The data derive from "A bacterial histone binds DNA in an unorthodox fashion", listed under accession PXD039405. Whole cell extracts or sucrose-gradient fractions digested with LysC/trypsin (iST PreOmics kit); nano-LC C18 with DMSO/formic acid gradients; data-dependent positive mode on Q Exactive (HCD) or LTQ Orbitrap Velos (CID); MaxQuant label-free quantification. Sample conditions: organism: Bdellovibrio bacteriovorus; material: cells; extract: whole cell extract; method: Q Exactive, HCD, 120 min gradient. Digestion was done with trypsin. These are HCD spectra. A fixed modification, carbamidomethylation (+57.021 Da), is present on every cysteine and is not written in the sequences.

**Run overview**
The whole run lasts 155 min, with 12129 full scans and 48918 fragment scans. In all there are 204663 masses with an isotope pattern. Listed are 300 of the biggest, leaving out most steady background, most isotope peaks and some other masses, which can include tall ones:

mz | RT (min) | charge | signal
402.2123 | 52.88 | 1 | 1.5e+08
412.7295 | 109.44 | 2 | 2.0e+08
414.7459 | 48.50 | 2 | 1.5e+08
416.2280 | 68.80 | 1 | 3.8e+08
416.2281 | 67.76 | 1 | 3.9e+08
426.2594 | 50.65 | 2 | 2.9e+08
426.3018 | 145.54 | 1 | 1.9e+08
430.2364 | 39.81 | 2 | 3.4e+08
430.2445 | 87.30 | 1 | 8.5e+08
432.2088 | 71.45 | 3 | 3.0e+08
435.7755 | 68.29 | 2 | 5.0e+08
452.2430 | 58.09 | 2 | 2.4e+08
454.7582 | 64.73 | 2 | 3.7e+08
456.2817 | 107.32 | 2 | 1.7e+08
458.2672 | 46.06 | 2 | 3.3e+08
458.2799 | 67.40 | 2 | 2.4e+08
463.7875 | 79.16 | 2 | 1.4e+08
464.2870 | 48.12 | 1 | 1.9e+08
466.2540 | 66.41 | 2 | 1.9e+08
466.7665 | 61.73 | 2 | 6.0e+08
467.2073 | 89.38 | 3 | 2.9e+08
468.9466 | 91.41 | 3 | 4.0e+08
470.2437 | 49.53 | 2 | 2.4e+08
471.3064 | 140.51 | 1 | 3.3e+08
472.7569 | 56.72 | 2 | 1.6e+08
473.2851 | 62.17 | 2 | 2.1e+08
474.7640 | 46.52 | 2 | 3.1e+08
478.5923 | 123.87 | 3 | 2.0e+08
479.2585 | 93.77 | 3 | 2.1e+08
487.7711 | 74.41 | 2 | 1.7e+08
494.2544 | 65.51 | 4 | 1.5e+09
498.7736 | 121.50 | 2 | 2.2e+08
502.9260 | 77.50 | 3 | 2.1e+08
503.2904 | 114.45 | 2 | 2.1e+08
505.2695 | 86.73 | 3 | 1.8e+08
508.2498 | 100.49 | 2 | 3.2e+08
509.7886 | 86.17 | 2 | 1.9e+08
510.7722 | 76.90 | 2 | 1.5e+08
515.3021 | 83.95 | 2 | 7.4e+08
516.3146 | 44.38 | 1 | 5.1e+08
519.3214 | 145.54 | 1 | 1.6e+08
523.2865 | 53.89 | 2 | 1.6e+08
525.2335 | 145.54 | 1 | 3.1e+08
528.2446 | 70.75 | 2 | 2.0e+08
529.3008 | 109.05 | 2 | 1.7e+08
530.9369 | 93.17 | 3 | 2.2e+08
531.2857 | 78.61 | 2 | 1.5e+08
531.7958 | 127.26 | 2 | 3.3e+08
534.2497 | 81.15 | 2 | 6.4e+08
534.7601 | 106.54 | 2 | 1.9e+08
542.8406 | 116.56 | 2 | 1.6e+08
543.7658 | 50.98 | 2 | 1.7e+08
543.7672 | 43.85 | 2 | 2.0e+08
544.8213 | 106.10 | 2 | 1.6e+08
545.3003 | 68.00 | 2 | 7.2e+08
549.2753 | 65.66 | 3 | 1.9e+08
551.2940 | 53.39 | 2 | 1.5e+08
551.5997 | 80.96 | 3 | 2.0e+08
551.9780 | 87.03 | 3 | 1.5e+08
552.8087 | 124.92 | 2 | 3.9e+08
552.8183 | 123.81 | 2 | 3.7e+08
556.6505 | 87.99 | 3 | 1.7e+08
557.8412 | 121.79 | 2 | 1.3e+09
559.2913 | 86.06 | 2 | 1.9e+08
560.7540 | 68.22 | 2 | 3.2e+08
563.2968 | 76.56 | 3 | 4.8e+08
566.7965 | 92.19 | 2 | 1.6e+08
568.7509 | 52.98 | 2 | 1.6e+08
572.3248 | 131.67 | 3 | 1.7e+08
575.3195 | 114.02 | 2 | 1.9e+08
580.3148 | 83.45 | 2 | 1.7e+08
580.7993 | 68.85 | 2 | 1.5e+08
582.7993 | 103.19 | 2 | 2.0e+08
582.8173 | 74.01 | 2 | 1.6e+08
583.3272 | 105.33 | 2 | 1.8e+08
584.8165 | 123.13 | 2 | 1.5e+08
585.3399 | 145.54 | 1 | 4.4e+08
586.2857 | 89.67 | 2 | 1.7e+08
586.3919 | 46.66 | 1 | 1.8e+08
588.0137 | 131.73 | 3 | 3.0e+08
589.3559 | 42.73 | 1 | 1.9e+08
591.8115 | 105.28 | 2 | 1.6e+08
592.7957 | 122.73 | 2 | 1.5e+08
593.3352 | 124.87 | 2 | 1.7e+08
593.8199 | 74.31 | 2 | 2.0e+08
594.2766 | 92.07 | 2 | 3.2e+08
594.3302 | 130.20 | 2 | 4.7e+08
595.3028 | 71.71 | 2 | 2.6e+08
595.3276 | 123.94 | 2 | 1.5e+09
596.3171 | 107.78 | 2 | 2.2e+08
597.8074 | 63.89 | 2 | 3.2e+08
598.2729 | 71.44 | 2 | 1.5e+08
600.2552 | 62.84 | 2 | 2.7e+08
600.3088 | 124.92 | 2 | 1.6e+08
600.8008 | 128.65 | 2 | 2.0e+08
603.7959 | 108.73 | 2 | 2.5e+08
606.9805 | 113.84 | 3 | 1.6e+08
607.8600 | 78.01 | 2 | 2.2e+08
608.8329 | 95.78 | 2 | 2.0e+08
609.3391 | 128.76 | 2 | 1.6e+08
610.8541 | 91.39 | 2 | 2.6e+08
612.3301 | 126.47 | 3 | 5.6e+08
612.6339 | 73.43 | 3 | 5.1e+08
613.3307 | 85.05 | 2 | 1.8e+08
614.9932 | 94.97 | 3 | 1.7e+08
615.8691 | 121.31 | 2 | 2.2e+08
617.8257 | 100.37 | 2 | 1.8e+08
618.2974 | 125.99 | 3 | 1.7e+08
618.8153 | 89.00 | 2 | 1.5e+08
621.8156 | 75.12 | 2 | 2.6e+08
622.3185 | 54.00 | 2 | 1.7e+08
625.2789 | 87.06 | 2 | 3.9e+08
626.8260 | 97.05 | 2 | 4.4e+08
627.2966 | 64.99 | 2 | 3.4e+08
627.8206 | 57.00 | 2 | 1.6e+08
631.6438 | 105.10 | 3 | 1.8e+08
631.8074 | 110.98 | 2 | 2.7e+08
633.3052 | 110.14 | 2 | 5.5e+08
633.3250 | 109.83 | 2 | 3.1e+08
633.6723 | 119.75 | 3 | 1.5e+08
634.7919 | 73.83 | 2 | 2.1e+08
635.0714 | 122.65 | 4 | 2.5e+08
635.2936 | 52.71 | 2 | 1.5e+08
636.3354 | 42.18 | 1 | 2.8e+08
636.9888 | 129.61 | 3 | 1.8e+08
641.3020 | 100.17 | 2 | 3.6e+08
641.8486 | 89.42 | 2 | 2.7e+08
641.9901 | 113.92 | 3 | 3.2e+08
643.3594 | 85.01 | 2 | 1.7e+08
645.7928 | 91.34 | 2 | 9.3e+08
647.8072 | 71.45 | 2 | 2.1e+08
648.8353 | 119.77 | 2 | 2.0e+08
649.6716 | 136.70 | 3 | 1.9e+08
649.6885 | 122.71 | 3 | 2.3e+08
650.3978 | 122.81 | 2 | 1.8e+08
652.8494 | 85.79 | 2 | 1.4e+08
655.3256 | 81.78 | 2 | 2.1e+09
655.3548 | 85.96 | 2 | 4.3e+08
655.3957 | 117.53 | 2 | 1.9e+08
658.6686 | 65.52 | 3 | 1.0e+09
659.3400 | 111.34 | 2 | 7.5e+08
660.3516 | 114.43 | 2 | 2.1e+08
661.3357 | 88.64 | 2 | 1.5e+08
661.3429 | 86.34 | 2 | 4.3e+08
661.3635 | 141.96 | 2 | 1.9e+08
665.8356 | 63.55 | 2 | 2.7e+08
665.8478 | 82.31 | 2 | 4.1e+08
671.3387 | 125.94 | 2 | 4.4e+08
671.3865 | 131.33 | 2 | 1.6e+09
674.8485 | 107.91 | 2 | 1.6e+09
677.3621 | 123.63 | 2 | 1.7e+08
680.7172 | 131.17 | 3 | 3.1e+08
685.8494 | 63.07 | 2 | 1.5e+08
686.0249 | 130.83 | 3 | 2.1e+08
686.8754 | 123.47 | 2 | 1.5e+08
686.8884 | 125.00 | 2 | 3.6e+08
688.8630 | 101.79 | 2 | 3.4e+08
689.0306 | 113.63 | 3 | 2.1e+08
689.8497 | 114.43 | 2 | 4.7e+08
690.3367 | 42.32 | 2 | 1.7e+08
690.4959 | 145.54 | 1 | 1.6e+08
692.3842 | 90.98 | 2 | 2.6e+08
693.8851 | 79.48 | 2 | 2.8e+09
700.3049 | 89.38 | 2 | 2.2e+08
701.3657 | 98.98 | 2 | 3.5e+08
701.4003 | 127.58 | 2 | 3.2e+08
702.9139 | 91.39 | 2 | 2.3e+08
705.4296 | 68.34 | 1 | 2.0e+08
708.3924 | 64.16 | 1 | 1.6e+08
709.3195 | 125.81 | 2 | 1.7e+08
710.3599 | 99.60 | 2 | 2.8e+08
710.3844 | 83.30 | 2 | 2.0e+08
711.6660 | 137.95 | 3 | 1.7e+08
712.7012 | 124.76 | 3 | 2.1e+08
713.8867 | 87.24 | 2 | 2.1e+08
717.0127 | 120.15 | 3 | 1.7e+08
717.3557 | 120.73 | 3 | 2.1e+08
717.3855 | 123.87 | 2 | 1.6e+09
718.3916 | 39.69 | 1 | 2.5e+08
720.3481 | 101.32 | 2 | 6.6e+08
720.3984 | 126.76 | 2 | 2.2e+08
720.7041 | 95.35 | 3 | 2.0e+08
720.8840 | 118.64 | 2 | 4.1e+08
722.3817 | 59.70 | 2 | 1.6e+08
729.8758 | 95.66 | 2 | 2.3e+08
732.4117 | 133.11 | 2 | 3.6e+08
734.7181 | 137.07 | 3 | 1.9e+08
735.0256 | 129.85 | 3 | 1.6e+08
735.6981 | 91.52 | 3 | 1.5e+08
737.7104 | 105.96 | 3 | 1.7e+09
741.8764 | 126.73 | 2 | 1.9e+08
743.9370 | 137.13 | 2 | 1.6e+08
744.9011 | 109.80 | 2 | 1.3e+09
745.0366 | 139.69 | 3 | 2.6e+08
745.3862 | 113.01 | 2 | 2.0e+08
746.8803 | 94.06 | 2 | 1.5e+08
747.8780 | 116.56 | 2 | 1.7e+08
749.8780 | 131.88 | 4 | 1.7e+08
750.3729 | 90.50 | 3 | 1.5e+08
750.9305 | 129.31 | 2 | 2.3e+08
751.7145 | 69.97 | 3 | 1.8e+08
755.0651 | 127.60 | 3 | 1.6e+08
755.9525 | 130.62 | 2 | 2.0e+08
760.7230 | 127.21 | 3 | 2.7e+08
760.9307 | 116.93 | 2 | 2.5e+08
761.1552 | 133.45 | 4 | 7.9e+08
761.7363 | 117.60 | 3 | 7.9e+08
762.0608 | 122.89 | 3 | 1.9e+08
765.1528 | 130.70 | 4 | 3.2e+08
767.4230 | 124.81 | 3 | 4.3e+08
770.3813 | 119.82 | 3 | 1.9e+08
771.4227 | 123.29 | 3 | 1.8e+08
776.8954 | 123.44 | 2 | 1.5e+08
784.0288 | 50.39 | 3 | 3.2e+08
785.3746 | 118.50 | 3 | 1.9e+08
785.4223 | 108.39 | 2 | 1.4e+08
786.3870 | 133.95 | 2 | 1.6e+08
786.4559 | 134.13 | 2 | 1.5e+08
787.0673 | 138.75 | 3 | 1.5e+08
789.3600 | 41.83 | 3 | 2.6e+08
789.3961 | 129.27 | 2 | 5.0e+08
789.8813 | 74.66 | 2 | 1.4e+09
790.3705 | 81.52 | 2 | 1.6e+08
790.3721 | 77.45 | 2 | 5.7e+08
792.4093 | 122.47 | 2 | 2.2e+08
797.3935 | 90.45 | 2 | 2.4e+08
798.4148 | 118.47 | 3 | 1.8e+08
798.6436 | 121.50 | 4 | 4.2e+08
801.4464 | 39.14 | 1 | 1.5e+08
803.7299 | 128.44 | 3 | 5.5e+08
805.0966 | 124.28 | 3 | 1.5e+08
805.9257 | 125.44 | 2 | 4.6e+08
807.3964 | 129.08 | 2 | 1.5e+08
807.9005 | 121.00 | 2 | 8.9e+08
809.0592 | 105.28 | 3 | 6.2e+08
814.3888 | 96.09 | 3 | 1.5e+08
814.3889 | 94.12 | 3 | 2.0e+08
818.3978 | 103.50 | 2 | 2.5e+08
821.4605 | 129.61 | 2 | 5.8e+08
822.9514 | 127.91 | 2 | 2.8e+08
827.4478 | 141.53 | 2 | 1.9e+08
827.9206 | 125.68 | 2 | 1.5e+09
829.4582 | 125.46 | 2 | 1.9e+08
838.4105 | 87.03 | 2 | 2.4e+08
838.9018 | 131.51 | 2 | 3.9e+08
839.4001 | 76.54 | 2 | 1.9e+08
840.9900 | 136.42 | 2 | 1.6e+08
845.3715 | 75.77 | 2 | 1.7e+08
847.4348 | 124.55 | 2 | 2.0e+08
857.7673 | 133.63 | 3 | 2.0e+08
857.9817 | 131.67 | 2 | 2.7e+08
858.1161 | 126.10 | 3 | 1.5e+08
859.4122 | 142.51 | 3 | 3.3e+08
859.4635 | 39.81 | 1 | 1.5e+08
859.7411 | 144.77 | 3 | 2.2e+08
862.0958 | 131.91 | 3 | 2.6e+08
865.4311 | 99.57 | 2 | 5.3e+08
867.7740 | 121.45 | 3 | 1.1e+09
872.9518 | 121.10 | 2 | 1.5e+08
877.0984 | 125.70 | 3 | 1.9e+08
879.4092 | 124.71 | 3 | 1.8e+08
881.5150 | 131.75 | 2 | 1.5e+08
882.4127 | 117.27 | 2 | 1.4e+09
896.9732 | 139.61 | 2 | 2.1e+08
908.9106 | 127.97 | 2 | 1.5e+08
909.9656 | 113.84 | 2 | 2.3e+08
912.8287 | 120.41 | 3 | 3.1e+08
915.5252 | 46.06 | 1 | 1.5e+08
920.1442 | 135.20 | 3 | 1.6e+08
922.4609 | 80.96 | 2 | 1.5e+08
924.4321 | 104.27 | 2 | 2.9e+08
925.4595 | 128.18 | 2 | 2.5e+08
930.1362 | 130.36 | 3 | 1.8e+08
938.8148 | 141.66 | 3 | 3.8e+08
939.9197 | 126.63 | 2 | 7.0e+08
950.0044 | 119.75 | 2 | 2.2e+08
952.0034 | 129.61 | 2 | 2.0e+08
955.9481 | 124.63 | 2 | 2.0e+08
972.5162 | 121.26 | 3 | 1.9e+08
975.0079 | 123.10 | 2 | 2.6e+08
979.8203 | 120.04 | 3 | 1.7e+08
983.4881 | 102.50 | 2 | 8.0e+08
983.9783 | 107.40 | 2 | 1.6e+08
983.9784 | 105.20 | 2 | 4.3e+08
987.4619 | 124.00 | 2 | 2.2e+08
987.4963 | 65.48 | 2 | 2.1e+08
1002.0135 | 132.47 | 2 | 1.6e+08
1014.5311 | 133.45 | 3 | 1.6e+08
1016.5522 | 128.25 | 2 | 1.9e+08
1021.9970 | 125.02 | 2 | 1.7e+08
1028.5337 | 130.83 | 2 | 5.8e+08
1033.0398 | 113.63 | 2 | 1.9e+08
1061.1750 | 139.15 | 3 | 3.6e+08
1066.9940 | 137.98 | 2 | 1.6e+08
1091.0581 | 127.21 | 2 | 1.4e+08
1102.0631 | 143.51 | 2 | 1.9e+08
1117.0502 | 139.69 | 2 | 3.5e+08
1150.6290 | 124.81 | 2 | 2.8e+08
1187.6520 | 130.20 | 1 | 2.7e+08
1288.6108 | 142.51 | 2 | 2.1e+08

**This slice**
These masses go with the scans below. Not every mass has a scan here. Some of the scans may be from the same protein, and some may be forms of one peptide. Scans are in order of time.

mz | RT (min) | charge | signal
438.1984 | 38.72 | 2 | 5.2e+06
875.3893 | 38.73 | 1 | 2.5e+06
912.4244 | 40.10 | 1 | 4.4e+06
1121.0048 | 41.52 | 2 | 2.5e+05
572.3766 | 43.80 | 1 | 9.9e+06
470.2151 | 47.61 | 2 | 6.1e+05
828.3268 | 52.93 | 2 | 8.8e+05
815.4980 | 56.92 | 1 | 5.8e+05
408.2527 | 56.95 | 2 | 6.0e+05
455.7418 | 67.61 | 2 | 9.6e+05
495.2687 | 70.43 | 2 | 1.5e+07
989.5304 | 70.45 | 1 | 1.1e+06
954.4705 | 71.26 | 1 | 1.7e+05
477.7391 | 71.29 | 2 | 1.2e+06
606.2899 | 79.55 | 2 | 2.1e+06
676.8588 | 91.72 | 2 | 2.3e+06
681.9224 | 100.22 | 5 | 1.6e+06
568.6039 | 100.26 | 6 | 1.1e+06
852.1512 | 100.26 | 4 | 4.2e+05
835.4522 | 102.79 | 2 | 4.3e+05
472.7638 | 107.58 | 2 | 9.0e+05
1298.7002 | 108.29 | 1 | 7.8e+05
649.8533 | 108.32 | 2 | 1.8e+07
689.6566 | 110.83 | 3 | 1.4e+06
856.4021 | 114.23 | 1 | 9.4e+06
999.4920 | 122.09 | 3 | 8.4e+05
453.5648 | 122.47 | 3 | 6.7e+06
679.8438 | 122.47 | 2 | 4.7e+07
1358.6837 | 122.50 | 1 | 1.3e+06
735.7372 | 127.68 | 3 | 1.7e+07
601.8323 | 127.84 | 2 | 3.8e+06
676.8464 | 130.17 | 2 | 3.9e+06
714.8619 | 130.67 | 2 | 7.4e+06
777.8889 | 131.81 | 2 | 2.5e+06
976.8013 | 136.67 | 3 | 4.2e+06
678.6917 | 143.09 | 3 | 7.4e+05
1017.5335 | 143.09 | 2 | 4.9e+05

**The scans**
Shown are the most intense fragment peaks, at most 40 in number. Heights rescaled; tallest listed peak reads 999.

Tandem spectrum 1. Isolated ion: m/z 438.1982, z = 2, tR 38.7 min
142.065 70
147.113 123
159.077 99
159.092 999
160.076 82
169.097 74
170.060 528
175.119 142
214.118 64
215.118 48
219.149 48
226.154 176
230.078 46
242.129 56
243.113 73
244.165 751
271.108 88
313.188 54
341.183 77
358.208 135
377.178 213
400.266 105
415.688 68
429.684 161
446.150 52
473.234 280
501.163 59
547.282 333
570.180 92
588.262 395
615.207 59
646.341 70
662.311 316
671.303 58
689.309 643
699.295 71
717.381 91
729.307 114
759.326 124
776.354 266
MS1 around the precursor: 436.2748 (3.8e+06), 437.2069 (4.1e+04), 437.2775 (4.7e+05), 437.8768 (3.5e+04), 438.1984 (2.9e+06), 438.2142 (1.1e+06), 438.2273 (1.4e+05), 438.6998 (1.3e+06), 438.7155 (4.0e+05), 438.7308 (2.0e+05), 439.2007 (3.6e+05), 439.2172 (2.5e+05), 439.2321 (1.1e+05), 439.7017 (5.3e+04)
Peptide: WTDDNPK (confidence 0.99)
From: MotA/TolQ/ExbB proton channel domain-containing protein (Bd1168, Q6MNS0)
Identified fragments: y1 at 147.113; y2 at 244.165; y3 at 358.208; y4 at 473.234; y5 at 588.262; y6 at 689.309; y2-18 at 226.154; y3-17 at 341.183; y6-18 at 671.303; b5-17 at 615.207; precursor-17^2+ at 429.684; internal-DN at 230.078; internal-TDDN at 446.150; W immonium at 159.092
Probably mixed in: VNDGISDR, 2+, precursor 438.21. Ions: y1 at 175.119; b2 at 214.118; y3 at 377.178; y5 at 547.282; y6 at 662.311; y7 at 776.354

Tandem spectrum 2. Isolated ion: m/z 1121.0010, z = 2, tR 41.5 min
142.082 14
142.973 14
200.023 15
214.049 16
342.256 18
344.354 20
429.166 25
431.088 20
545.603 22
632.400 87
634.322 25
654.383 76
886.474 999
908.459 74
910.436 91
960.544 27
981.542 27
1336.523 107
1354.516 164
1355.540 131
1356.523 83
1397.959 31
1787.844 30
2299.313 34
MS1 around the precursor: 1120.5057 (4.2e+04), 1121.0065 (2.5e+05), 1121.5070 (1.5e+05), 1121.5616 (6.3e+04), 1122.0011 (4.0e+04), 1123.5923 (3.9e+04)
Peptide: unknown

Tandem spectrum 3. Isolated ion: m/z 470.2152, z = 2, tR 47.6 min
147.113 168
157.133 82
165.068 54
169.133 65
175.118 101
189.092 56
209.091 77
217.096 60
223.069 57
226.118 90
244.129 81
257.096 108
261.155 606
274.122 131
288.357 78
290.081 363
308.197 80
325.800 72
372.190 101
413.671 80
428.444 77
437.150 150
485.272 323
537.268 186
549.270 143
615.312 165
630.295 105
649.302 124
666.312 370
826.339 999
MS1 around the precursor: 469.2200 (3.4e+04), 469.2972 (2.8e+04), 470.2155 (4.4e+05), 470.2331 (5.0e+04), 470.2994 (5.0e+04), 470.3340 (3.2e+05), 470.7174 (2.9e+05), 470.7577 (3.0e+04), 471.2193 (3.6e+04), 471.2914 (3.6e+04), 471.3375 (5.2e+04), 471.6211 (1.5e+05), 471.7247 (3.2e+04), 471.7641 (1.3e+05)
Peptide: ICEFENK (confidence 0.99)
From: Ferric uptake regulation protein (fur, Q6MKF0)
Identified fragments: y1 at 147.113; y2 at 261.155; y4 at 537.268; y5 at 666.312; y6 at 826.339; y6^2+ at 413.671; b2 at 274.122; y2-17 at 244.129; y3-18 at 372.190; internal-CE at 290.081; internal-CEF at 437.150

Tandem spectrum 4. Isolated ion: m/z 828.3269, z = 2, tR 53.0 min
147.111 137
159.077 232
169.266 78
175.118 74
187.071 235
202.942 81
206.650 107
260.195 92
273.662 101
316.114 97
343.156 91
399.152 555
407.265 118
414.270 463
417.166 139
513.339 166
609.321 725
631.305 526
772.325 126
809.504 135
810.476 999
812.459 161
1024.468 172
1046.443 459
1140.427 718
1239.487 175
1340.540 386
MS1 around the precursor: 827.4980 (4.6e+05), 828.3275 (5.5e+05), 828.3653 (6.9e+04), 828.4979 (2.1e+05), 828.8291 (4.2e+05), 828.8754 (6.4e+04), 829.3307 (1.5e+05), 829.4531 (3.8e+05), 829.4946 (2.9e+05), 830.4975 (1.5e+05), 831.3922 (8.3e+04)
Peptide: unknown

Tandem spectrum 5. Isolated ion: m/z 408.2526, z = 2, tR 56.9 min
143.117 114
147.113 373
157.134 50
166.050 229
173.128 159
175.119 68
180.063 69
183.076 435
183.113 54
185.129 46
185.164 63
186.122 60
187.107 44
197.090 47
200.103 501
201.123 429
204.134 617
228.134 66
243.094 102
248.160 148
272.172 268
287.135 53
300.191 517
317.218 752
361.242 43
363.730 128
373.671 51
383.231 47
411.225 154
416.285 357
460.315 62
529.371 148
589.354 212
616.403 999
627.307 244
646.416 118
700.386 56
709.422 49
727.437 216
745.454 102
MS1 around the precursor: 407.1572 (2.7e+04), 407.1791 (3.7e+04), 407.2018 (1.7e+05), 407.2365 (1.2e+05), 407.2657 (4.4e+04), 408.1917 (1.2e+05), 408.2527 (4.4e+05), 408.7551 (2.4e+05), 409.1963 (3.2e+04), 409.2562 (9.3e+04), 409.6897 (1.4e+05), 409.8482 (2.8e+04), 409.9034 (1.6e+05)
Peptide: AQSLVLGK (confidence 0.99)
From: Methylmalonate-semialdehyde dehydrogenase (mmsA, Q6MMT9)
Identified fragments: y1 at 147.113; y2 at 204.134; y3 at 317.218; y4 at 416.285; y5 at 529.371; y6 at 616.403; b2 at 200.103; b3 at 287.135; y2-18 at 186.122; y2-17 at 187.107; y3-17 at 300.191; y7-17 at 727.437; y7-18^2+ at 363.730; b2-17 at 183.076; internal-SL-28 at 173.128; internal-SL-18 at 183.113; internal-SL at 201.123

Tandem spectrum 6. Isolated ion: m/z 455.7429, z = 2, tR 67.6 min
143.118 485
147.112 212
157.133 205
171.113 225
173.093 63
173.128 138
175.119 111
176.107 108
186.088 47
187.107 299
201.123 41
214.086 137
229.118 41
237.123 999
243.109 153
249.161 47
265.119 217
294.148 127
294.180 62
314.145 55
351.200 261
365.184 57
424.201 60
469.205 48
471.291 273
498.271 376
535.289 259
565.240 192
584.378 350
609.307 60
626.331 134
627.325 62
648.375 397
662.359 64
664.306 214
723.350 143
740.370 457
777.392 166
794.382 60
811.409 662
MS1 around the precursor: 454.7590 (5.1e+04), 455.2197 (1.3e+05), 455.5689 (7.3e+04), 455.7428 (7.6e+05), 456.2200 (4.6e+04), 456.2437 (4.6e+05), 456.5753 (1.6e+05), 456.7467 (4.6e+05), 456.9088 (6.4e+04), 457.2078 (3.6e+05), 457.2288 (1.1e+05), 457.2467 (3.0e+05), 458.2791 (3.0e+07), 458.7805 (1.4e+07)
Peptide: VANQFGFK (confidence 0.99)
From: Ferric uptake regulation protein (fur, Q6MKF0)
Identified fragments: y1 at 147.112; y2 at 294.180; y3 at 351.200; y4 at 498.271; y5 at 626.331; y6 at 740.370; y7 at 811.409; b2 at 171.113; y5-17 at 609.307; y6-17 at 723.350; y7-17 at 794.382; a2 at 143.118; internal-ANQ at 314.145

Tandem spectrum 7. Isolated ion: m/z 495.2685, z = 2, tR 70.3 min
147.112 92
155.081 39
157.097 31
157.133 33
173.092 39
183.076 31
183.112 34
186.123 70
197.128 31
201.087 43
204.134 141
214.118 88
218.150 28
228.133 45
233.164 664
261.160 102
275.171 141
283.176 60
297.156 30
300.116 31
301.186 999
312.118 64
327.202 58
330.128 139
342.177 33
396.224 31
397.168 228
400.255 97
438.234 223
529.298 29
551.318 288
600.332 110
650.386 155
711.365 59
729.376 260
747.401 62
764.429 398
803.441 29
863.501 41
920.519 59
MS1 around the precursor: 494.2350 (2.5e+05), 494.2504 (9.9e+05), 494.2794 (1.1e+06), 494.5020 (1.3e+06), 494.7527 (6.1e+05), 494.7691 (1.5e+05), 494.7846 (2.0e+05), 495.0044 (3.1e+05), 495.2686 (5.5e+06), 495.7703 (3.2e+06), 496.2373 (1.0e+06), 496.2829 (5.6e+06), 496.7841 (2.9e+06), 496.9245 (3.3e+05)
Peptide: FIEAEVPGK (confidence 0.99)
From: MotA/TolQ/ExbB proton channel domain-containing protein (Bd1168, Q6MNS0)
Identified fragments: y1 at 147.112; y2 at 204.134; y3 at 301.186; y4 at 400.255; y5 at 529.298; y6 at 600.332; y7 at 729.376; b2 at 261.160; y2-18 at 186.123; y3-18 at 283.176; y7-18 at 711.365; a2 at 233.164; internal-PG at 155.081; internal-EA-28 at 173.092; internal-EA-18 at 183.076; internal-VP at 197.128; internal-EA at 201.087; internal-EAE-18 at 312.118; internal-EAE at 330.128

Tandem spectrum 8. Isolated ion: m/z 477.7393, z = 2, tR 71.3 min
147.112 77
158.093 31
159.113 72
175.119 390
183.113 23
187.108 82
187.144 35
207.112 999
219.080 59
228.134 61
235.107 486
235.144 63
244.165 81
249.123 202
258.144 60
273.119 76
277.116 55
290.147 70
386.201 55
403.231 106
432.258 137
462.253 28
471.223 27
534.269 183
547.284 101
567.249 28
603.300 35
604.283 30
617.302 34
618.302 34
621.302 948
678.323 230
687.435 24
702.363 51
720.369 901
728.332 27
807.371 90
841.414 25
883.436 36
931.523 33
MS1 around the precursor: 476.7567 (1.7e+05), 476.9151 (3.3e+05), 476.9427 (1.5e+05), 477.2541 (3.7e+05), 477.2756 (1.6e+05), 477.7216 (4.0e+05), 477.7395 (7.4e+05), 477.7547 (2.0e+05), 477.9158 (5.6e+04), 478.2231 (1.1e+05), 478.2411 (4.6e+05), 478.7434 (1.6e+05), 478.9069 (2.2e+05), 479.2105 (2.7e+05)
Peptide: AYVSMIDR (confidence 0.99)
From: MotA/TolQ/ExbB proton channel domain-containing protein (Bd1168, Q6MNS0)
Identified fragments: y1 at 175.119; y2 at 290.147; y3 at 403.231; y4 at 534.269; y5 at 621.302; y6 at 720.369; y7 at 883.436; b2 at 235.107; y1-17 at 158.093; y2-17 at 273.119; y3-17 at 386.201; y5-18 at 603.300; y5-17 at 604.283; y6-18 at 702.363; a2 at 207.112; internal-VS-28 at 159.113; internal-VS at 187.108; internal-SM at 219.080

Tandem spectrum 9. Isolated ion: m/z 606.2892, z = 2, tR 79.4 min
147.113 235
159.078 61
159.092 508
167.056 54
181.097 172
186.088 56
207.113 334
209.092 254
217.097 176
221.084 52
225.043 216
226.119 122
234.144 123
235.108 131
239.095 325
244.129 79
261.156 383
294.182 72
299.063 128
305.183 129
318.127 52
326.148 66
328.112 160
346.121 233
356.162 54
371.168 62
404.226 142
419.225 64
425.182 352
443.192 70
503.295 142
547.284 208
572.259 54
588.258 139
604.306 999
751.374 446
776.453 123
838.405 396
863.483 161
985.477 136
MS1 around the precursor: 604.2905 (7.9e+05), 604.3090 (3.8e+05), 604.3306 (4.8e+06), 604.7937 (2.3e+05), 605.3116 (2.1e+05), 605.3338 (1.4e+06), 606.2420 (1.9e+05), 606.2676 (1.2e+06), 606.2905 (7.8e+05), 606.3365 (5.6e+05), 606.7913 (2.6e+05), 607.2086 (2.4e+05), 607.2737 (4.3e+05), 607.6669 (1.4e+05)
Peptide: EPFSFGGANASK (confidence 0.99)
From: Methylmalonate-semialdehyde dehydrogenase (mmsA, Q6MMT9)
Identified fragments: y1 at 147.113; y2 at 234.144; y3 at 305.183; y4 at 419.225; y6 at 547.284; y7 at 604.306; y8 at 751.374; y9 at 838.405; y10 at 985.477; b2-18 at 209.092; b3-18 at 356.162; b4-18 at 443.192; internal-AS at 159.078; internal-AN at 186.088; internal-FS-28 at 207.113; internal-FS-18 at 217.097; internal-FS at 235.108

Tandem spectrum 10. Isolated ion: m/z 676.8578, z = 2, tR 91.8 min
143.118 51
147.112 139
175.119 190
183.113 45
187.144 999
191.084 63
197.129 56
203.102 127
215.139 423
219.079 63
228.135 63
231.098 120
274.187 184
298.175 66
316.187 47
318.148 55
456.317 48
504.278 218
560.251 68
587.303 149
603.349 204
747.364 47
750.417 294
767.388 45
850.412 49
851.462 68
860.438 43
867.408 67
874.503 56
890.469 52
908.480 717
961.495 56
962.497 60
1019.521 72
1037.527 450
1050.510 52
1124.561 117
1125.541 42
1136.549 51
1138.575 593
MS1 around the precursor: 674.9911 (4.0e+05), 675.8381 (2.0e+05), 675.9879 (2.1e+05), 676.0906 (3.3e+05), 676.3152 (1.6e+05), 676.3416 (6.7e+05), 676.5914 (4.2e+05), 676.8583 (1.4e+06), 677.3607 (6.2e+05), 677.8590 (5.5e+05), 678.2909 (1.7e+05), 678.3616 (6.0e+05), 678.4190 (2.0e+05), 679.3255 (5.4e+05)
Peptide: TLTEGTFVTEVR (confidence 0.99)
From: Ferric uptake regulation protein (fur, Q6MKF0)
Identified fragments: y1 at 175.119; y2 at 274.187; y4 at 504.278; y5 at 603.349; y6 at 750.417; y7 at 851.462; y8 at 908.480; y9 at 1037.527; y10 at 1138.575; b2 at 215.139; b3 at 316.187; y8-18 at 890.469; y9-18 at 1019.521; b2-18 at 197.129; b3-18 at 298.175; a2 at 187.144; internal-TE-28 at 203.102; internal-TE at 231.098

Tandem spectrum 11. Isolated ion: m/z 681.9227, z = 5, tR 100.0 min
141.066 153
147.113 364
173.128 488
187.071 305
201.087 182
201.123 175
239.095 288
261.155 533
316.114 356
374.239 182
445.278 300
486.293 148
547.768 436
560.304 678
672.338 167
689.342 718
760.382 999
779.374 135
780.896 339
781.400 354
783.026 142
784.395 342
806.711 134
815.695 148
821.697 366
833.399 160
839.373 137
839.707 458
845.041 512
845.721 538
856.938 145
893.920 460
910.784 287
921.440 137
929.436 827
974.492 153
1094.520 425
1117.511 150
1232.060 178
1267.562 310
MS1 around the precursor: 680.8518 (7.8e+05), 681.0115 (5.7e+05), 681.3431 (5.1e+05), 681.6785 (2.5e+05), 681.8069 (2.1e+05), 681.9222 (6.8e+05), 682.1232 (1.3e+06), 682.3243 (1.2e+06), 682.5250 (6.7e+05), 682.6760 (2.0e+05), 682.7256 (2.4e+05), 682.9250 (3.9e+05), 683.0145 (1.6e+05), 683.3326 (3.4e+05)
Peptide: ADNNNFPAHERPFDEHRDAVEALAEDALNK (confidence 0.90)
From: MotA/TolQ/ExbB proton channel domain-containing protein (Bd1168, Q6MNS0)
Identified fragments: y1 at 147.113; y2 at 261.155; y3 at 374.239; y4 at 445.278; y5 at 560.304; y6 at 689.342; y7 at 760.382; y24^3+ at 910.784; b2 at 187.071; b19^2+ at 1117.511; b22^3+ at 845.041; internal-AED at 316.114

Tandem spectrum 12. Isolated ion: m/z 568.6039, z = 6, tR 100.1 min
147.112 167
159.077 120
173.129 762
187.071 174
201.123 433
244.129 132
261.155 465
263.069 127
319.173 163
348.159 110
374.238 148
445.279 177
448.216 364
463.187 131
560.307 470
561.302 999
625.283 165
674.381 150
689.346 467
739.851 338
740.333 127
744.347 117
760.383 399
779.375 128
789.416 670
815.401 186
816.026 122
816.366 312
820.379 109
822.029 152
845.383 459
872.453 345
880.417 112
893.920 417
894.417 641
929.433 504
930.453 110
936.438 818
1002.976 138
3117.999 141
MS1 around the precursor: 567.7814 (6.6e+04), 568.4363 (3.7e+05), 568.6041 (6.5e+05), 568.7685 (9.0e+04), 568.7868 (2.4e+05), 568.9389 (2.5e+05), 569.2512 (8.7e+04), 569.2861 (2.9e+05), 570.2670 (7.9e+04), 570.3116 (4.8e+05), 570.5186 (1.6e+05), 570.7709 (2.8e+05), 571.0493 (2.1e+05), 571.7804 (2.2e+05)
Peptide: ADNNNFPAHERPFDEHRDAVEALAEDALNK via the M+1 peak (confidence 0.85)
From: MotA/TolQ/ExbB proton channel domain-containing protein (Bd1168, Q6MNS0)
Identified fragments: y1 at 147.112; y2 at 261.155; y3 at 374.238; y4 at 445.279; y5 at 560.307; y6 at 689.346; y7 at 760.383; b2 at 187.071; y2-17 at 244.129; a2 at 159.077

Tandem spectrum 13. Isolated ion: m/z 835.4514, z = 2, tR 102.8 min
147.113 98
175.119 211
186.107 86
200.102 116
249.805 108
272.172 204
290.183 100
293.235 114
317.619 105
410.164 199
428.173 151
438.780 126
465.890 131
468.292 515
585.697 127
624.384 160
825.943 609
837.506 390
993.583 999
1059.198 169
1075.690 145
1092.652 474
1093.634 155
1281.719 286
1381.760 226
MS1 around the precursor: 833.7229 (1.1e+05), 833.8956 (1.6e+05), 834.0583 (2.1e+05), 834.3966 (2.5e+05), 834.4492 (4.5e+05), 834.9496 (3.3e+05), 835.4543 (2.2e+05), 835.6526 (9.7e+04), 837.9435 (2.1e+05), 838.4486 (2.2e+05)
Peptide: QASTGMVGVNVGVPVPR via the M+2 peak (confidence 0.99)
From: Methylmalonate-semialdehyde dehydrogenase (mmsA, Q6MMT9)
Identified fragments: y1 at 175.119; y2 at 272.172; y4 at 468.292; y6 at 624.384; y10 at 993.583; y11 at 1092.652; y14 at 1381.760; b2 at 200.102; b5-17 at 428.173

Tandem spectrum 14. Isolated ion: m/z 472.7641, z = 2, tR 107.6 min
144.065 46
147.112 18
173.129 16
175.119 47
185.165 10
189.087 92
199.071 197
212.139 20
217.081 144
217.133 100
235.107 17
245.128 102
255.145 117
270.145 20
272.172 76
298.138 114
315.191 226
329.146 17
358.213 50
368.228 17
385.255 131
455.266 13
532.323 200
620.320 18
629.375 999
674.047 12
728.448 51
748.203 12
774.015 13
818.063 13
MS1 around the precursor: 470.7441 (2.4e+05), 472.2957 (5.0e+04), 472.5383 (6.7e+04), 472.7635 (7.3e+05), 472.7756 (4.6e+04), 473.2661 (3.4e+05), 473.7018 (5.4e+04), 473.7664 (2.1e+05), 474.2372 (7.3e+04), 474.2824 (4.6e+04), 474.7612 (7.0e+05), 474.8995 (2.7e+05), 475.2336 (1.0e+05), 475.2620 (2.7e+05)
Peptide: DTVPFLPR (confidence 0.99)
From: Ferric uptake regulation protein (fur, Q6MKF0)
Identified fragments: y1 at 175.119; y2 at 272.172; y3 at 385.255; y4 at 532.323; y5 at 629.375; y5^2+ at 315.191; y6 at 728.448; b2 at 217.081; y2-17 at 255.145; y3-17 at 368.228; b2-18 at 199.071; b3-18 at 298.138; a2 at 189.087; internal-PF-28 at 217.133; internal-PF at 245.128; internal-PFL at 358.213; internal-PFLP at 455.266

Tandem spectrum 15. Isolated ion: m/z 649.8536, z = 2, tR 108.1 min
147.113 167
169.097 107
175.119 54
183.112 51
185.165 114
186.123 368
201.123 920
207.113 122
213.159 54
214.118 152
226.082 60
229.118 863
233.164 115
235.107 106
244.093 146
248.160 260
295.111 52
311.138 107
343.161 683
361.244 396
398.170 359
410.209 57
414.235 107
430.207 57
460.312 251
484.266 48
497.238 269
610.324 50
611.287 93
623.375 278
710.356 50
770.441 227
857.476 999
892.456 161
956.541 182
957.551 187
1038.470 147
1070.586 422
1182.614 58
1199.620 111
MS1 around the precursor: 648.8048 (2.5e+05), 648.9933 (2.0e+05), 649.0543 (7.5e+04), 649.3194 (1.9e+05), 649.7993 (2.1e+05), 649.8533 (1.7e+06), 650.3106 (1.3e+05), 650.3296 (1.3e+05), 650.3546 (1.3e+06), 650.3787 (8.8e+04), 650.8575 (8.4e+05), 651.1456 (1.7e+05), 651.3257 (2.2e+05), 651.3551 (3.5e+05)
Peptide: VENVSFYVLTK (confidence 0.99)
From: MotA/TolQ/ExbB proton channel domain-containing protein (Bd1168, Q6MNS0)
Identified fragments: y1 at 147.113; y2 at 248.160; y3 at 361.244; y4 at 460.312; y5 at 623.375; y6 at 770.441; y7 at 857.476; y8 at 956.541; y9 at 1070.586; y10 at 1199.620; b2 at 229.118; b3 at 343.161; a2 at 201.123; internal-VL-28 at 185.165; internal-NV-28 at 186.123; internal-SF-28 at 207.113; internal-VL at 213.159; internal-NV at 214.118; internal-EN-18 at 226.082; internal-SF at 235.107; internal-EN at 244.093; internal-FY at 311.138; internal-SFY at 398.170; internal-FYV at 410.209; internal-VSFY at 497.238; y8 M+1 at 957.551

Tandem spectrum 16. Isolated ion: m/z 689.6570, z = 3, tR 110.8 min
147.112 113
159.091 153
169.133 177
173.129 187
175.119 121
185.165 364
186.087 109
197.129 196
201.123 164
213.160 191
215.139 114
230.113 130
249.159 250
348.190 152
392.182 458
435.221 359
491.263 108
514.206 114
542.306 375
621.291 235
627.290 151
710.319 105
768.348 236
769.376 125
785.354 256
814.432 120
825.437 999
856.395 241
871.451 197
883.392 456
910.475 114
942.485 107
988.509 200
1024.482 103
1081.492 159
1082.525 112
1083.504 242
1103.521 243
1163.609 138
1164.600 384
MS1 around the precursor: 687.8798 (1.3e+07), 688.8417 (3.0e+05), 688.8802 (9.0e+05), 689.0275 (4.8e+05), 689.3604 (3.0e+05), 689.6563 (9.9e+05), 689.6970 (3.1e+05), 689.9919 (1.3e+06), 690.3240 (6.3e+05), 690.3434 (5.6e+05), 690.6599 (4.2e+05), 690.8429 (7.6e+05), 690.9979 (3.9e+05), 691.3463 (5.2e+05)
Peptide: FGHGDITGAQSLDFWSNSK (confidence 0.99)
From: Methylmalonate-semialdehyde dehydrogenase (mmsA, Q6MMT9)
Identified fragments: y1 at 147.112; y3 at 348.190; y4 at 435.221; y5 at 621.291; y7 at 883.392; y9 at 1083.504; b5 at 514.206; b6 at 627.290; b8 at 785.354; b9 at 856.395; b7-18 at 710.319; internal-TGA at 230.113; W immonium at 159.091
Probably mixed in: LYDYPWPGNVR, 2+, precursor 690.34. Ions: y1 at 175.119; b3 at 392.182; y5 at 542.306; y7 at 825.437; y9 at 1103.521

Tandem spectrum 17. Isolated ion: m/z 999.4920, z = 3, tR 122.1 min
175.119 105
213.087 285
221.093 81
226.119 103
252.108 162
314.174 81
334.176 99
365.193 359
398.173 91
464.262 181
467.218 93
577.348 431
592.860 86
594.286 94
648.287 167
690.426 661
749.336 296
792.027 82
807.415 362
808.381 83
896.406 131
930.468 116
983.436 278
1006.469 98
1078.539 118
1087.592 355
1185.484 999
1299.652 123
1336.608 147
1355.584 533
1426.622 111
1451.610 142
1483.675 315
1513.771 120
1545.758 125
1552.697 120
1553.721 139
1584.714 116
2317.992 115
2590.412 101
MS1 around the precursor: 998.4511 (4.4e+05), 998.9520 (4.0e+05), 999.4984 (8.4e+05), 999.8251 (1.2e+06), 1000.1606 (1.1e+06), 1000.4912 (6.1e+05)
Peptide: NHIVLLPDANPDLTGAGISDSFTGCAGQR (confidence 0.99)
From: Methylmalonate-semialdehyde dehydrogenase (mmsA, Q6MMT9)
Identified fragments: y1 at 175.119; y6 at 648.287; y7 at 749.336; y8 at 896.406; y9 at 983.436; y11 at 1185.484; y13 at 1355.584; y14 at 1426.622; y15 at 1483.675; y16 at 1584.714; b2 at 252.108; b3 at 365.193; b4 at 464.262; b5 at 577.348; b6 at 690.426; b10 at 1087.592; b12 at 1299.652; internal-PD at 213.087

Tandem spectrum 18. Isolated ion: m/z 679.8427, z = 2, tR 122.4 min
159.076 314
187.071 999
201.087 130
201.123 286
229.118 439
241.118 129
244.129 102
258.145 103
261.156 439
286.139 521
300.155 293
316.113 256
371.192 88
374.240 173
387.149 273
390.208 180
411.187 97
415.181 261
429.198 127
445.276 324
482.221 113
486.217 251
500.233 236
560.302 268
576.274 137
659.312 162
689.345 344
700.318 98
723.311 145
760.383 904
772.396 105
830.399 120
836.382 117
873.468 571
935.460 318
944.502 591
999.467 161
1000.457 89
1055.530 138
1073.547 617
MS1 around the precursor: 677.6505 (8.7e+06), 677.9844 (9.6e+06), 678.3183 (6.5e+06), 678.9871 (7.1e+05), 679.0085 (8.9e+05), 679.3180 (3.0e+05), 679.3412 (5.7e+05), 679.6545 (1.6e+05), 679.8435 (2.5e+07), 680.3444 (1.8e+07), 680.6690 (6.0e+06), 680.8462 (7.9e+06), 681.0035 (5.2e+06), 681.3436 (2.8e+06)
Against scan 11, this peptide measures about 2046.91 Da lighter. The peaks in common include that scan's y2, y3, y4, y5, y6 and y7.
Peptide: DAVEALAEDALNK (confidence 0.99)
From: MotA/TolQ/ExbB proton channel domain-containing protein (Bd1168, Q6MNS0)
Identified fragments: y2 at 261.156; y3 at 374.240; y4 at 445.276; y5 at 560.302; y6 at 689.345; y7 at 760.383; y8 at 873.468; y9 at 944.502; y10 at 1073.547; b2 at 187.071; b3 at 286.139; b4 at 415.181; b5 at 486.217; y2-17 at 244.129; y10-18 at 1055.530; a2 at 159.076; a3 at 258.145; internal-EA at 201.087; internal-AVE at 300.155; internal-AED at 316.113; internal-AVEA at 371.192; internal-AEDA at 387.149; internal-LAED at 429.198
Probably mixed in: EVVGPSFNPIYIM(ox)ADSGAR, 3+, precursor 680.34. Ions: b2 at 229.118; y4 at 390.208; y6 at 576.274; y7 at 723.311; b8 at 830.399

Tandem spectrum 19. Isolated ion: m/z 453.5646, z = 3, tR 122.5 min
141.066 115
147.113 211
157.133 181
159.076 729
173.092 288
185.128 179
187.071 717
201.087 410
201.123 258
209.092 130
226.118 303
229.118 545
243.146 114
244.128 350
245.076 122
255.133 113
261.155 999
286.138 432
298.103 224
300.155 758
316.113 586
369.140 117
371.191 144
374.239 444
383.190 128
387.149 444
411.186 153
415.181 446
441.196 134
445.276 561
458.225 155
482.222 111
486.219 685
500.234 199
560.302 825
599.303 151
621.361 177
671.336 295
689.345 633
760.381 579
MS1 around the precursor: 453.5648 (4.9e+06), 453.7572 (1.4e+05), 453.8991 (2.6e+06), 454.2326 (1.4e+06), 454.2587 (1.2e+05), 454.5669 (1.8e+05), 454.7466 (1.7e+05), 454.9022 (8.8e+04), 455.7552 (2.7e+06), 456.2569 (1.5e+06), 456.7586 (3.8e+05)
Same neutral mass as scan 18, in a different charge state and at about the same time. Shared peaks include scan 18's b4, b5, y2, y3, y4, y5, y6 and y7.
Peptide: DAVEALAEDALNK (confidence 0.99)
From: MotA/TolQ/ExbB proton channel domain-containing protein (Bd1168, Q6MNS0)
Identified fragments: y1 at 147.113; y2 at 261.155; y3 at 374.239; y4 at 445.276; y5 at 560.302; y6 at 689.345; y7 at 760.381; b2 at 187.071; b3 at 286.138; b4 at 415.181; b5 at 486.219; b6 at 599.303; y2-18 at 243.146; y2-17 at 244.128; y6-18 at 671.336; a2 at 159.076; a5 at 458.225; internal-AL-28 at 157.133; internal-EA-28 at 173.092; internal-AL at 185.128; internal-EA at 201.087; internal-VE-28 at 201.123; internal-VE at 229.118; internal-ED at 245.076; internal-AED-18 at 298.103; internal-AVE at 300.155; internal-AED at 316.113; internal-AVEA at 371.191; internal-AEDA at 387.149

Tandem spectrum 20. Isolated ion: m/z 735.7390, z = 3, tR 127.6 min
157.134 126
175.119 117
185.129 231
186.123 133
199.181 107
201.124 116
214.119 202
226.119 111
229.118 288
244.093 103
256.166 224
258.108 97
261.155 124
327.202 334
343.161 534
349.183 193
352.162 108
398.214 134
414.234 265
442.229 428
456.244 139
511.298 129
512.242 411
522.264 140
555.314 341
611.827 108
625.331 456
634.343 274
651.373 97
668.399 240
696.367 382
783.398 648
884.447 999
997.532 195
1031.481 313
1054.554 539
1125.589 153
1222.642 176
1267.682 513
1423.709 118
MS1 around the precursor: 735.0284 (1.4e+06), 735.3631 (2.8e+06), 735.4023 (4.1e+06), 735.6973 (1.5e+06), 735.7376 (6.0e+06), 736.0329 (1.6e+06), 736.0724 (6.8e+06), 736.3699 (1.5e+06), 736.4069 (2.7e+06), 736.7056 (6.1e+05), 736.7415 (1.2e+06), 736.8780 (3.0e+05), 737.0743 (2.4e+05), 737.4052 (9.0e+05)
Peptide: IAAALQEAGLPDGLFQVLHGGK (confidence 0.90)
From: Methylmalonate-semialdehyde dehydrogenase (mmsA, Q6MMT9)
Identified fragments: y3 at 261.155; y4 at 398.214; y5 at 511.298; y12 at 1267.682; y12^2+ at 634.343; b2 at 185.129; b3 at 256.166; b4 at 327.202; y2-18 at 186.123; a2 at 157.134; internal-AAA at 214.119; internal-EAG at 258.108
Probably mixed in: VENVIIIGSGPAGLTSAIYSSR, 3+, precursor 735.40. Ions: y1 at 175.119; b2 at 229.118; b3 at 343.161; y3 at 349.183; b4 at 442.229; b5 at 555.314; y5 at 625.331; b6 at 668.399; y6 at 696.367; y7 at 783.398; y8 at 884.447; y9 at 997.532; y10 at 1054.554; y11 at 1125.589; y12 at 1222.642; y15 at 1423.709

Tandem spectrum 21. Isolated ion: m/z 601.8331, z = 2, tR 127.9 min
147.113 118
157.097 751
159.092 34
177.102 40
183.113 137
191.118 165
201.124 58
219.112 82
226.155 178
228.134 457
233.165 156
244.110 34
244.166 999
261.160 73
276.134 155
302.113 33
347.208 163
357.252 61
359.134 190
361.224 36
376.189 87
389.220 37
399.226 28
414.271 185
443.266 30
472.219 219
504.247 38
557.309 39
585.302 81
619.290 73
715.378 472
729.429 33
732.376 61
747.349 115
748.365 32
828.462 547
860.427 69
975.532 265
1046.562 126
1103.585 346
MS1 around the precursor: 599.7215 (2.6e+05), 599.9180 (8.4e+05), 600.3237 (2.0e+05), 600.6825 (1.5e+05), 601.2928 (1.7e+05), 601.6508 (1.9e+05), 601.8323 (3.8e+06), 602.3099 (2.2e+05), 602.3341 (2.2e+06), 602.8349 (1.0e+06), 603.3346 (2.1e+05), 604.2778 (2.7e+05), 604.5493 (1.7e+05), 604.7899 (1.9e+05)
Peptide: VGAFLDWGLPK (confidence 0.99)
From: Nucleic acid binding protein (Bd1395, Q6MN66)
Identified fragments: y1 at 147.113; y2 at 244.166; y3 at 357.252; y4 at 414.271; y6 at 715.378; y7 at 828.462; y8 at 975.532; y9 at 1046.562; y10 at 1103.585; b2 at 157.097; b3 at 228.134; y2-18 at 226.155; b6-18 at 585.302; internal-AF-28 at 191.118; internal-AF at 219.112; internal-FL-28 at 233.165; internal-WG at 244.110; internal-FL at 261.160; internal-GAF at 276.134; internal-DW at 302.113; internal-DWG at 359.134; internal-FLD at 376.189; internal-GAFL at 389.220; internal-LDWG at 472.219; W immonium at 159.092

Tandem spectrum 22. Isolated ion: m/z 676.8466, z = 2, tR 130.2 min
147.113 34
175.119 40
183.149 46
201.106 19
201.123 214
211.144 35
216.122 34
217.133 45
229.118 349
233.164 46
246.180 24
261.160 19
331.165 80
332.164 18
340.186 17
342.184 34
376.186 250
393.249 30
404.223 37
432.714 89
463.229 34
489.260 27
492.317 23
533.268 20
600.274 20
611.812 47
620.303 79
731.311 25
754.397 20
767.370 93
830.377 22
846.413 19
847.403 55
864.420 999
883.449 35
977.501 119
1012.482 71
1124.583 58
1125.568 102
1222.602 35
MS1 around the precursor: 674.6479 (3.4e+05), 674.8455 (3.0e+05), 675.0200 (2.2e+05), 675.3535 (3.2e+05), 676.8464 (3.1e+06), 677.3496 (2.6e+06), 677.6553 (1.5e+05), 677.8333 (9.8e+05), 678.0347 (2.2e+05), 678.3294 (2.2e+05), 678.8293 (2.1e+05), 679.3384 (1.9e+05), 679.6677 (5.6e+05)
Peptide: DLFLPFSEQTR (confidence 0.99)
From: Nucleic acid binding protein (Bd1395, Q6MN66)
Identified fragments: y1 at 175.119; y3 at 404.223; y4 at 533.268; y5 at 620.303; y6 at 767.370; y7 at 864.420; y7^2+ at 432.714; y8 at 977.501; y8^2+ at 489.260; y9 at 1124.583; b2 at 229.118; b3 at 376.186; y7-18 at 846.413; y7-17 at 847.403; a2 at 201.123; internal-LP-28 at 183.149; internal-LP at 211.144; internal-LF-28 at 233.164; internal-LF at 261.160

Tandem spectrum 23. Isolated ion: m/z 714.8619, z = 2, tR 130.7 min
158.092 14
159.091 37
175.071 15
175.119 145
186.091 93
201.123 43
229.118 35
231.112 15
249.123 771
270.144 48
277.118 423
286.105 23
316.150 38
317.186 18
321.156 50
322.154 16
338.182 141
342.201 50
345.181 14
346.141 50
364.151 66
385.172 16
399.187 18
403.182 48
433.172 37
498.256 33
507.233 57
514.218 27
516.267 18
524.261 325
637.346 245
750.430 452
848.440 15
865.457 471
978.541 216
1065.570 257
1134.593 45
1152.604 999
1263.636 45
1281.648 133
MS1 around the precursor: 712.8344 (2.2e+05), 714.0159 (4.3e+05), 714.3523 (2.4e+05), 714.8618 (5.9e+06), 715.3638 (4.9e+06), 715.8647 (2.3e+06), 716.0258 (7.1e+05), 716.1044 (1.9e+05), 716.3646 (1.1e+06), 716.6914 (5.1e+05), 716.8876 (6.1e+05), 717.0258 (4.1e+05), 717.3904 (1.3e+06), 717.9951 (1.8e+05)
Peptide: FESSLDLLWYR (confidence 0.99)
From: MotA/TolQ/ExbB proton channel domain-containing protein (Bd1168, Q6MNS0)
Identified fragments: y1 at 175.119; y2 at 338.182; y3 at 524.261; y4 at 637.346; y5 at 750.430; y6 at 865.457; y7 at 978.541; y8 at 1065.570; y9 at 1152.604; y10 at 1281.648; b2 at 277.118; b3 at 364.151; y1-17 at 158.092; y2-17 at 321.156; y3-17 at 507.233; y9-18 at 1134.593; y10-18 at 1263.636; b3-18 at 346.141; b4-18 at 433.172; a2 at 249.123; internal-SS at 175.071; internal-SL at 201.123; internal-LD at 229.118; internal-SLD at 316.150; internal-LDL at 342.201; internal-SSLD at 403.182; W immonium at 159.091

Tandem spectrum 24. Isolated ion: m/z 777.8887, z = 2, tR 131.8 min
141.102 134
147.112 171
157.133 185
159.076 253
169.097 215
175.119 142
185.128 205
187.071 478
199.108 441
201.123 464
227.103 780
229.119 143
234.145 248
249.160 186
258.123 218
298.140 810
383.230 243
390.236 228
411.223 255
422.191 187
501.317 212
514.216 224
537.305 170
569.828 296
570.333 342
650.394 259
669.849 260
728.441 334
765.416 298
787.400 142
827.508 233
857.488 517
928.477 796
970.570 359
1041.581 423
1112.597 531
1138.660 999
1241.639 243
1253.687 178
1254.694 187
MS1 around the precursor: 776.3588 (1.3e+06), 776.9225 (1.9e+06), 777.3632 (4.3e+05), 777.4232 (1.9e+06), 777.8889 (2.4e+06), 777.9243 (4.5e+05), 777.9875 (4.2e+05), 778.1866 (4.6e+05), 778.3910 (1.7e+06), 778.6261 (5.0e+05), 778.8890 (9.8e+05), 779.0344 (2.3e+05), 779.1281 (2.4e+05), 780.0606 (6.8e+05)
Peptide: TDPEAIYDLFGVSK (confidence 0.99)
From: Nucleic acid binding protein (Bd1395, Q6MN66)
Identified fragments: y1 at 147.112; y2 at 234.145; y4 at 390.236; y5 at 537.305; y6 at 650.394; y7 at 765.416; y8 at 928.477; y10 at 1112.597; y11 at 1241.639; y12^2+ at 669.849; b5 at 514.216; internal-PEA at 298.140; internal-PEAI at 411.223
Probably mixed in: GELDPALENLAAALR, 2+, precursor 776.92. Ions: y1 at 175.119; b2 at 187.071; y5 at 501.317; y7 at 728.441; y8 at 857.488; y9 at 970.570; y11 at 1138.660; y12 at 1253.687

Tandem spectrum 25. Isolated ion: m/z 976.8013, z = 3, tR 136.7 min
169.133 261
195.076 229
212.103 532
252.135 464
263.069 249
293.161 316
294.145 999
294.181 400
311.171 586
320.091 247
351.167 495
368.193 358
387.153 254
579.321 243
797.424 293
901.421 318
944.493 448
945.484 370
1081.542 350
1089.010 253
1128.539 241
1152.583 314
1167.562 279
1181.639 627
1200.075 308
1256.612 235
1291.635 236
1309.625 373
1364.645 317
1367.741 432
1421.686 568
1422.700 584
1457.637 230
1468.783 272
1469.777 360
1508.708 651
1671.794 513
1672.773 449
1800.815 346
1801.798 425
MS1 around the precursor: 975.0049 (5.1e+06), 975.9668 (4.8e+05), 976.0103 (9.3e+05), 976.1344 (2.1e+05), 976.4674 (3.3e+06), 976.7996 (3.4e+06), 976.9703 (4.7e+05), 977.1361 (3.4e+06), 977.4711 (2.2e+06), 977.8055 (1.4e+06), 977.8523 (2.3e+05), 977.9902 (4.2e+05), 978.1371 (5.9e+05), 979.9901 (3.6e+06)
Peptide: no confident match

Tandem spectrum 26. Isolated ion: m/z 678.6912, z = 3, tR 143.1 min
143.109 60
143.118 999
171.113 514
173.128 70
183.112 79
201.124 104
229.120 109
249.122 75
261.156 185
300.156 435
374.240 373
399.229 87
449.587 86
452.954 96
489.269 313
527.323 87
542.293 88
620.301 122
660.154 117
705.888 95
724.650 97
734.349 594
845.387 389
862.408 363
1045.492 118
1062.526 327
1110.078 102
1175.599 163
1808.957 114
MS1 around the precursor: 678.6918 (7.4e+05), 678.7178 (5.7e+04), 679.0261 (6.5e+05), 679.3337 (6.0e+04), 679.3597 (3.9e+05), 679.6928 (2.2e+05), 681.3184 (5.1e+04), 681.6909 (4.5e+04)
Peptide: GIEVLEFALSLQNMDLGGK (confidence 0.99)
From: Methylmalonate-semialdehyde dehydrogenase (mmsA, Q6MMT9)
Identified fragments: y3 at 261.156; y4 at 374.240; y5 at 489.269; y6 at 620.301; y7 at 734.349; y8 at 862.408; y10 at 1062.526; y11 at 1175.599; b2 at 171.113; b3 at 300.156; b4 at 399.229; y8-17 at 845.387; y10-17 at 1045.492; a2 at 143.118; internal-LS-28 at 173.128; internal-LS-18 at 183.112; internal-LS at 201.124; internal-EV at 229.120

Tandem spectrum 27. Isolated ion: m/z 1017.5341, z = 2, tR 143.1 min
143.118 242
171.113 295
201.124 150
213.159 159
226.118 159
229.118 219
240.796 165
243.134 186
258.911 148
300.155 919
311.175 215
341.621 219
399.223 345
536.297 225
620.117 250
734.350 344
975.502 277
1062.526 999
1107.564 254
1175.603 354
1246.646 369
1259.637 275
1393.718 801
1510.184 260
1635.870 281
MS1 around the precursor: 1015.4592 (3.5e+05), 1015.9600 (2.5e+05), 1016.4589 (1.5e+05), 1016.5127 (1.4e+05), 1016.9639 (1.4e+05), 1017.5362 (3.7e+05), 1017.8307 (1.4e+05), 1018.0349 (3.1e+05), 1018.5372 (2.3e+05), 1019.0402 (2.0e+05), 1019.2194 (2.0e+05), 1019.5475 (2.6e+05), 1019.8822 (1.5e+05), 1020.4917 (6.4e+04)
Same neutral mass as scan 26, at another charge and at about the same time. Shared peaks include that scan's b2, b3, b4, y7, y10 and y11.
Peptide: GIEVLEFALSLQNMDLGGK (confidence 0.99)
From: Methylmalonate-semialdehyde dehydrogenase (mmsA, Q6MMT9)
Identified fragments: y7 at 734.350; y9 at 975.502; y10 at 1062.526; y11 at 1175.603; y12 at 1246.646; y13 at 1393.718; b2 at 171.113; b3 at 300.155; b4 at 399.223; a2 at 143.118; internal-LS at 201.124; internal-VL at 213.159; internal-EV at 229.118; internal-IE at 243.134

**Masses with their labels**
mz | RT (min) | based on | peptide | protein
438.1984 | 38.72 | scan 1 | WTDDNPK | MotA/TolQ/ExbB proton channel domain-containing protein (Q6MNS0)
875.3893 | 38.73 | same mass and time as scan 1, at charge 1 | WTDDNPK | MotA/TolQ/ExbB proton channel domain-containing protein (Q6MNS0)
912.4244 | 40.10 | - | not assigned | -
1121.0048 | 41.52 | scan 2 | not assigned | -
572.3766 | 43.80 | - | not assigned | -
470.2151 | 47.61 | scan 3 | ICEFENK | fur
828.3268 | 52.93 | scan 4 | not assigned | -
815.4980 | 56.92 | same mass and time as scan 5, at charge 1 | AQSLVLGK | mmsA
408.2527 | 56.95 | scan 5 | AQSLVLGK | mmsA
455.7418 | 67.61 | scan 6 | VANQFGFK | fur
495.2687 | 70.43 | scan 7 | FIEAEVPGK | MotA/TolQ/ExbB proton channel domain-containing protein (Q6MNS0)
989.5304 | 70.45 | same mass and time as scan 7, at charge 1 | FIEAEVPGK | MotA/TolQ/ExbB proton channel domain-containing protein (Q6MNS0)
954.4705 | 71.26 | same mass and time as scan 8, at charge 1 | AYVSMIDR | MotA/TolQ/ExbB proton channel domain-containing protein (Q6MNS0)
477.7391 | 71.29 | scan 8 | AYVSMIDR | MotA/TolQ/ExbB proton channel domain-containing protein (Q6MNS0)
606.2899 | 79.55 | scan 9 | EPFSFGGANASK | mmsA
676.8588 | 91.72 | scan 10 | TLTEGTFVTEVR | fur
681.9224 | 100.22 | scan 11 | ADNNNFPAHERPFDEHRDAVEALAEDALNK | MotA/TolQ/ExbB proton channel domain-containing protein (Q6MNS0)
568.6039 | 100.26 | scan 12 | ADNNNFPAHERPFDEHRDAVEALAEDALNK via the M+1 peak | MotA/TolQ/ExbB proton channel domain-containing protein (Q6MNS0)
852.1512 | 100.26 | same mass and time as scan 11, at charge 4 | ADNNNFPAHERPFDEHRDAVEALAEDALNK | MotA/TolQ/ExbB proton channel domain-containing protein (Q6MNS0)
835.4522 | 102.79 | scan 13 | QASTGMVGVNVGVPVPR via the M+2 peak | mmsA
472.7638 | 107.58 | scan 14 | DTVPFLPR | fur
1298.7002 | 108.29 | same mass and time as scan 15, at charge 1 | VENVSFYVLTK | MotA/TolQ/ExbB proton channel domain-containing protein (Q6MNS0)
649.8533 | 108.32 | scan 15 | VENVSFYVLTK | MotA/TolQ/ExbB proton channel domain-containing protein (Q6MNS0)
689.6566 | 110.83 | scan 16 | FGHGDITGAQSLDFWSNSK | mmsA
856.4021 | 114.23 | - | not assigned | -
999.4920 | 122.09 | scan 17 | NHIVLLPDANPDLTGAGISDSFTGCAGQR | mmsA
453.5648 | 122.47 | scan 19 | DAVEALAEDALNK | MotA/TolQ/ExbB proton channel domain-containing protein (Q6MNS0)
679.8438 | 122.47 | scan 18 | DAVEALAEDALNK | MotA/TolQ/ExbB proton channel domain-containing protein (Q6MNS0)
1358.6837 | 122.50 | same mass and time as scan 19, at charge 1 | DAVEALAEDALNK | MotA/TolQ/ExbB proton channel domain-containing protein (Q6MNS0)
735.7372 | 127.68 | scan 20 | IAAALQEAGLPDGLFQVLHGGK | mmsA
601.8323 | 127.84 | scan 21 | VGAFLDWGLPK | Nucleic acid binding protein (Q6MN66)
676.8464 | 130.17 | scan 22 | DLFLPFSEQTR | Nucleic acid binding protein (Q6MN66)
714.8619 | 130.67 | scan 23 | FESSLDLLWYR | MotA/TolQ/ExbB proton channel domain-containing protein (Q6MNS0)
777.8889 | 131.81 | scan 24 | TDPEAIYDLFGVSK | Nucleic acid binding protein (Q6MN66)
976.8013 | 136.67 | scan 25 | not assigned | -
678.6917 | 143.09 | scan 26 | GIEVLEFALSLQNMDLGGK | mmsA
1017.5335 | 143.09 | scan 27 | GIEVLEFALSLQNMDLGGK | mmsA

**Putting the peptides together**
- Scans 1, 7, 8, 11, 12, 15, 18, 19 and 23: 7 peptides of MotA/TolQ/ExbB proton channel domain-containing protein (Bd1168, Q6MNS0). These scans cover residues 53-72, 127-133 and 241-289 of its 301 residues.
- Scans 3, 6, 10 and 14: 4 peptides of Ferric uptake regulation protein (fur, Q6MKF0). These scans cover residues 4-11, 85-96, 123-129 and 138-145 of its 165 residues.
- Scans 5, 9, 13, 16, 17, 20, 26 and 27: 7 peptides of Methylmalonate-semialdehyde dehydrogenase (mmsA, Q6MMT9). These scans cover residues 112-130, 191-212, 258-286, 310-317 and 428-475 of its 491 residues.
- Scans 21, 22 and 24: 3 peptides of Nucleic acid binding protein (Bd1395, Q6MN66). These scans cover residues 84-105 and 236-249 of its 278 residues.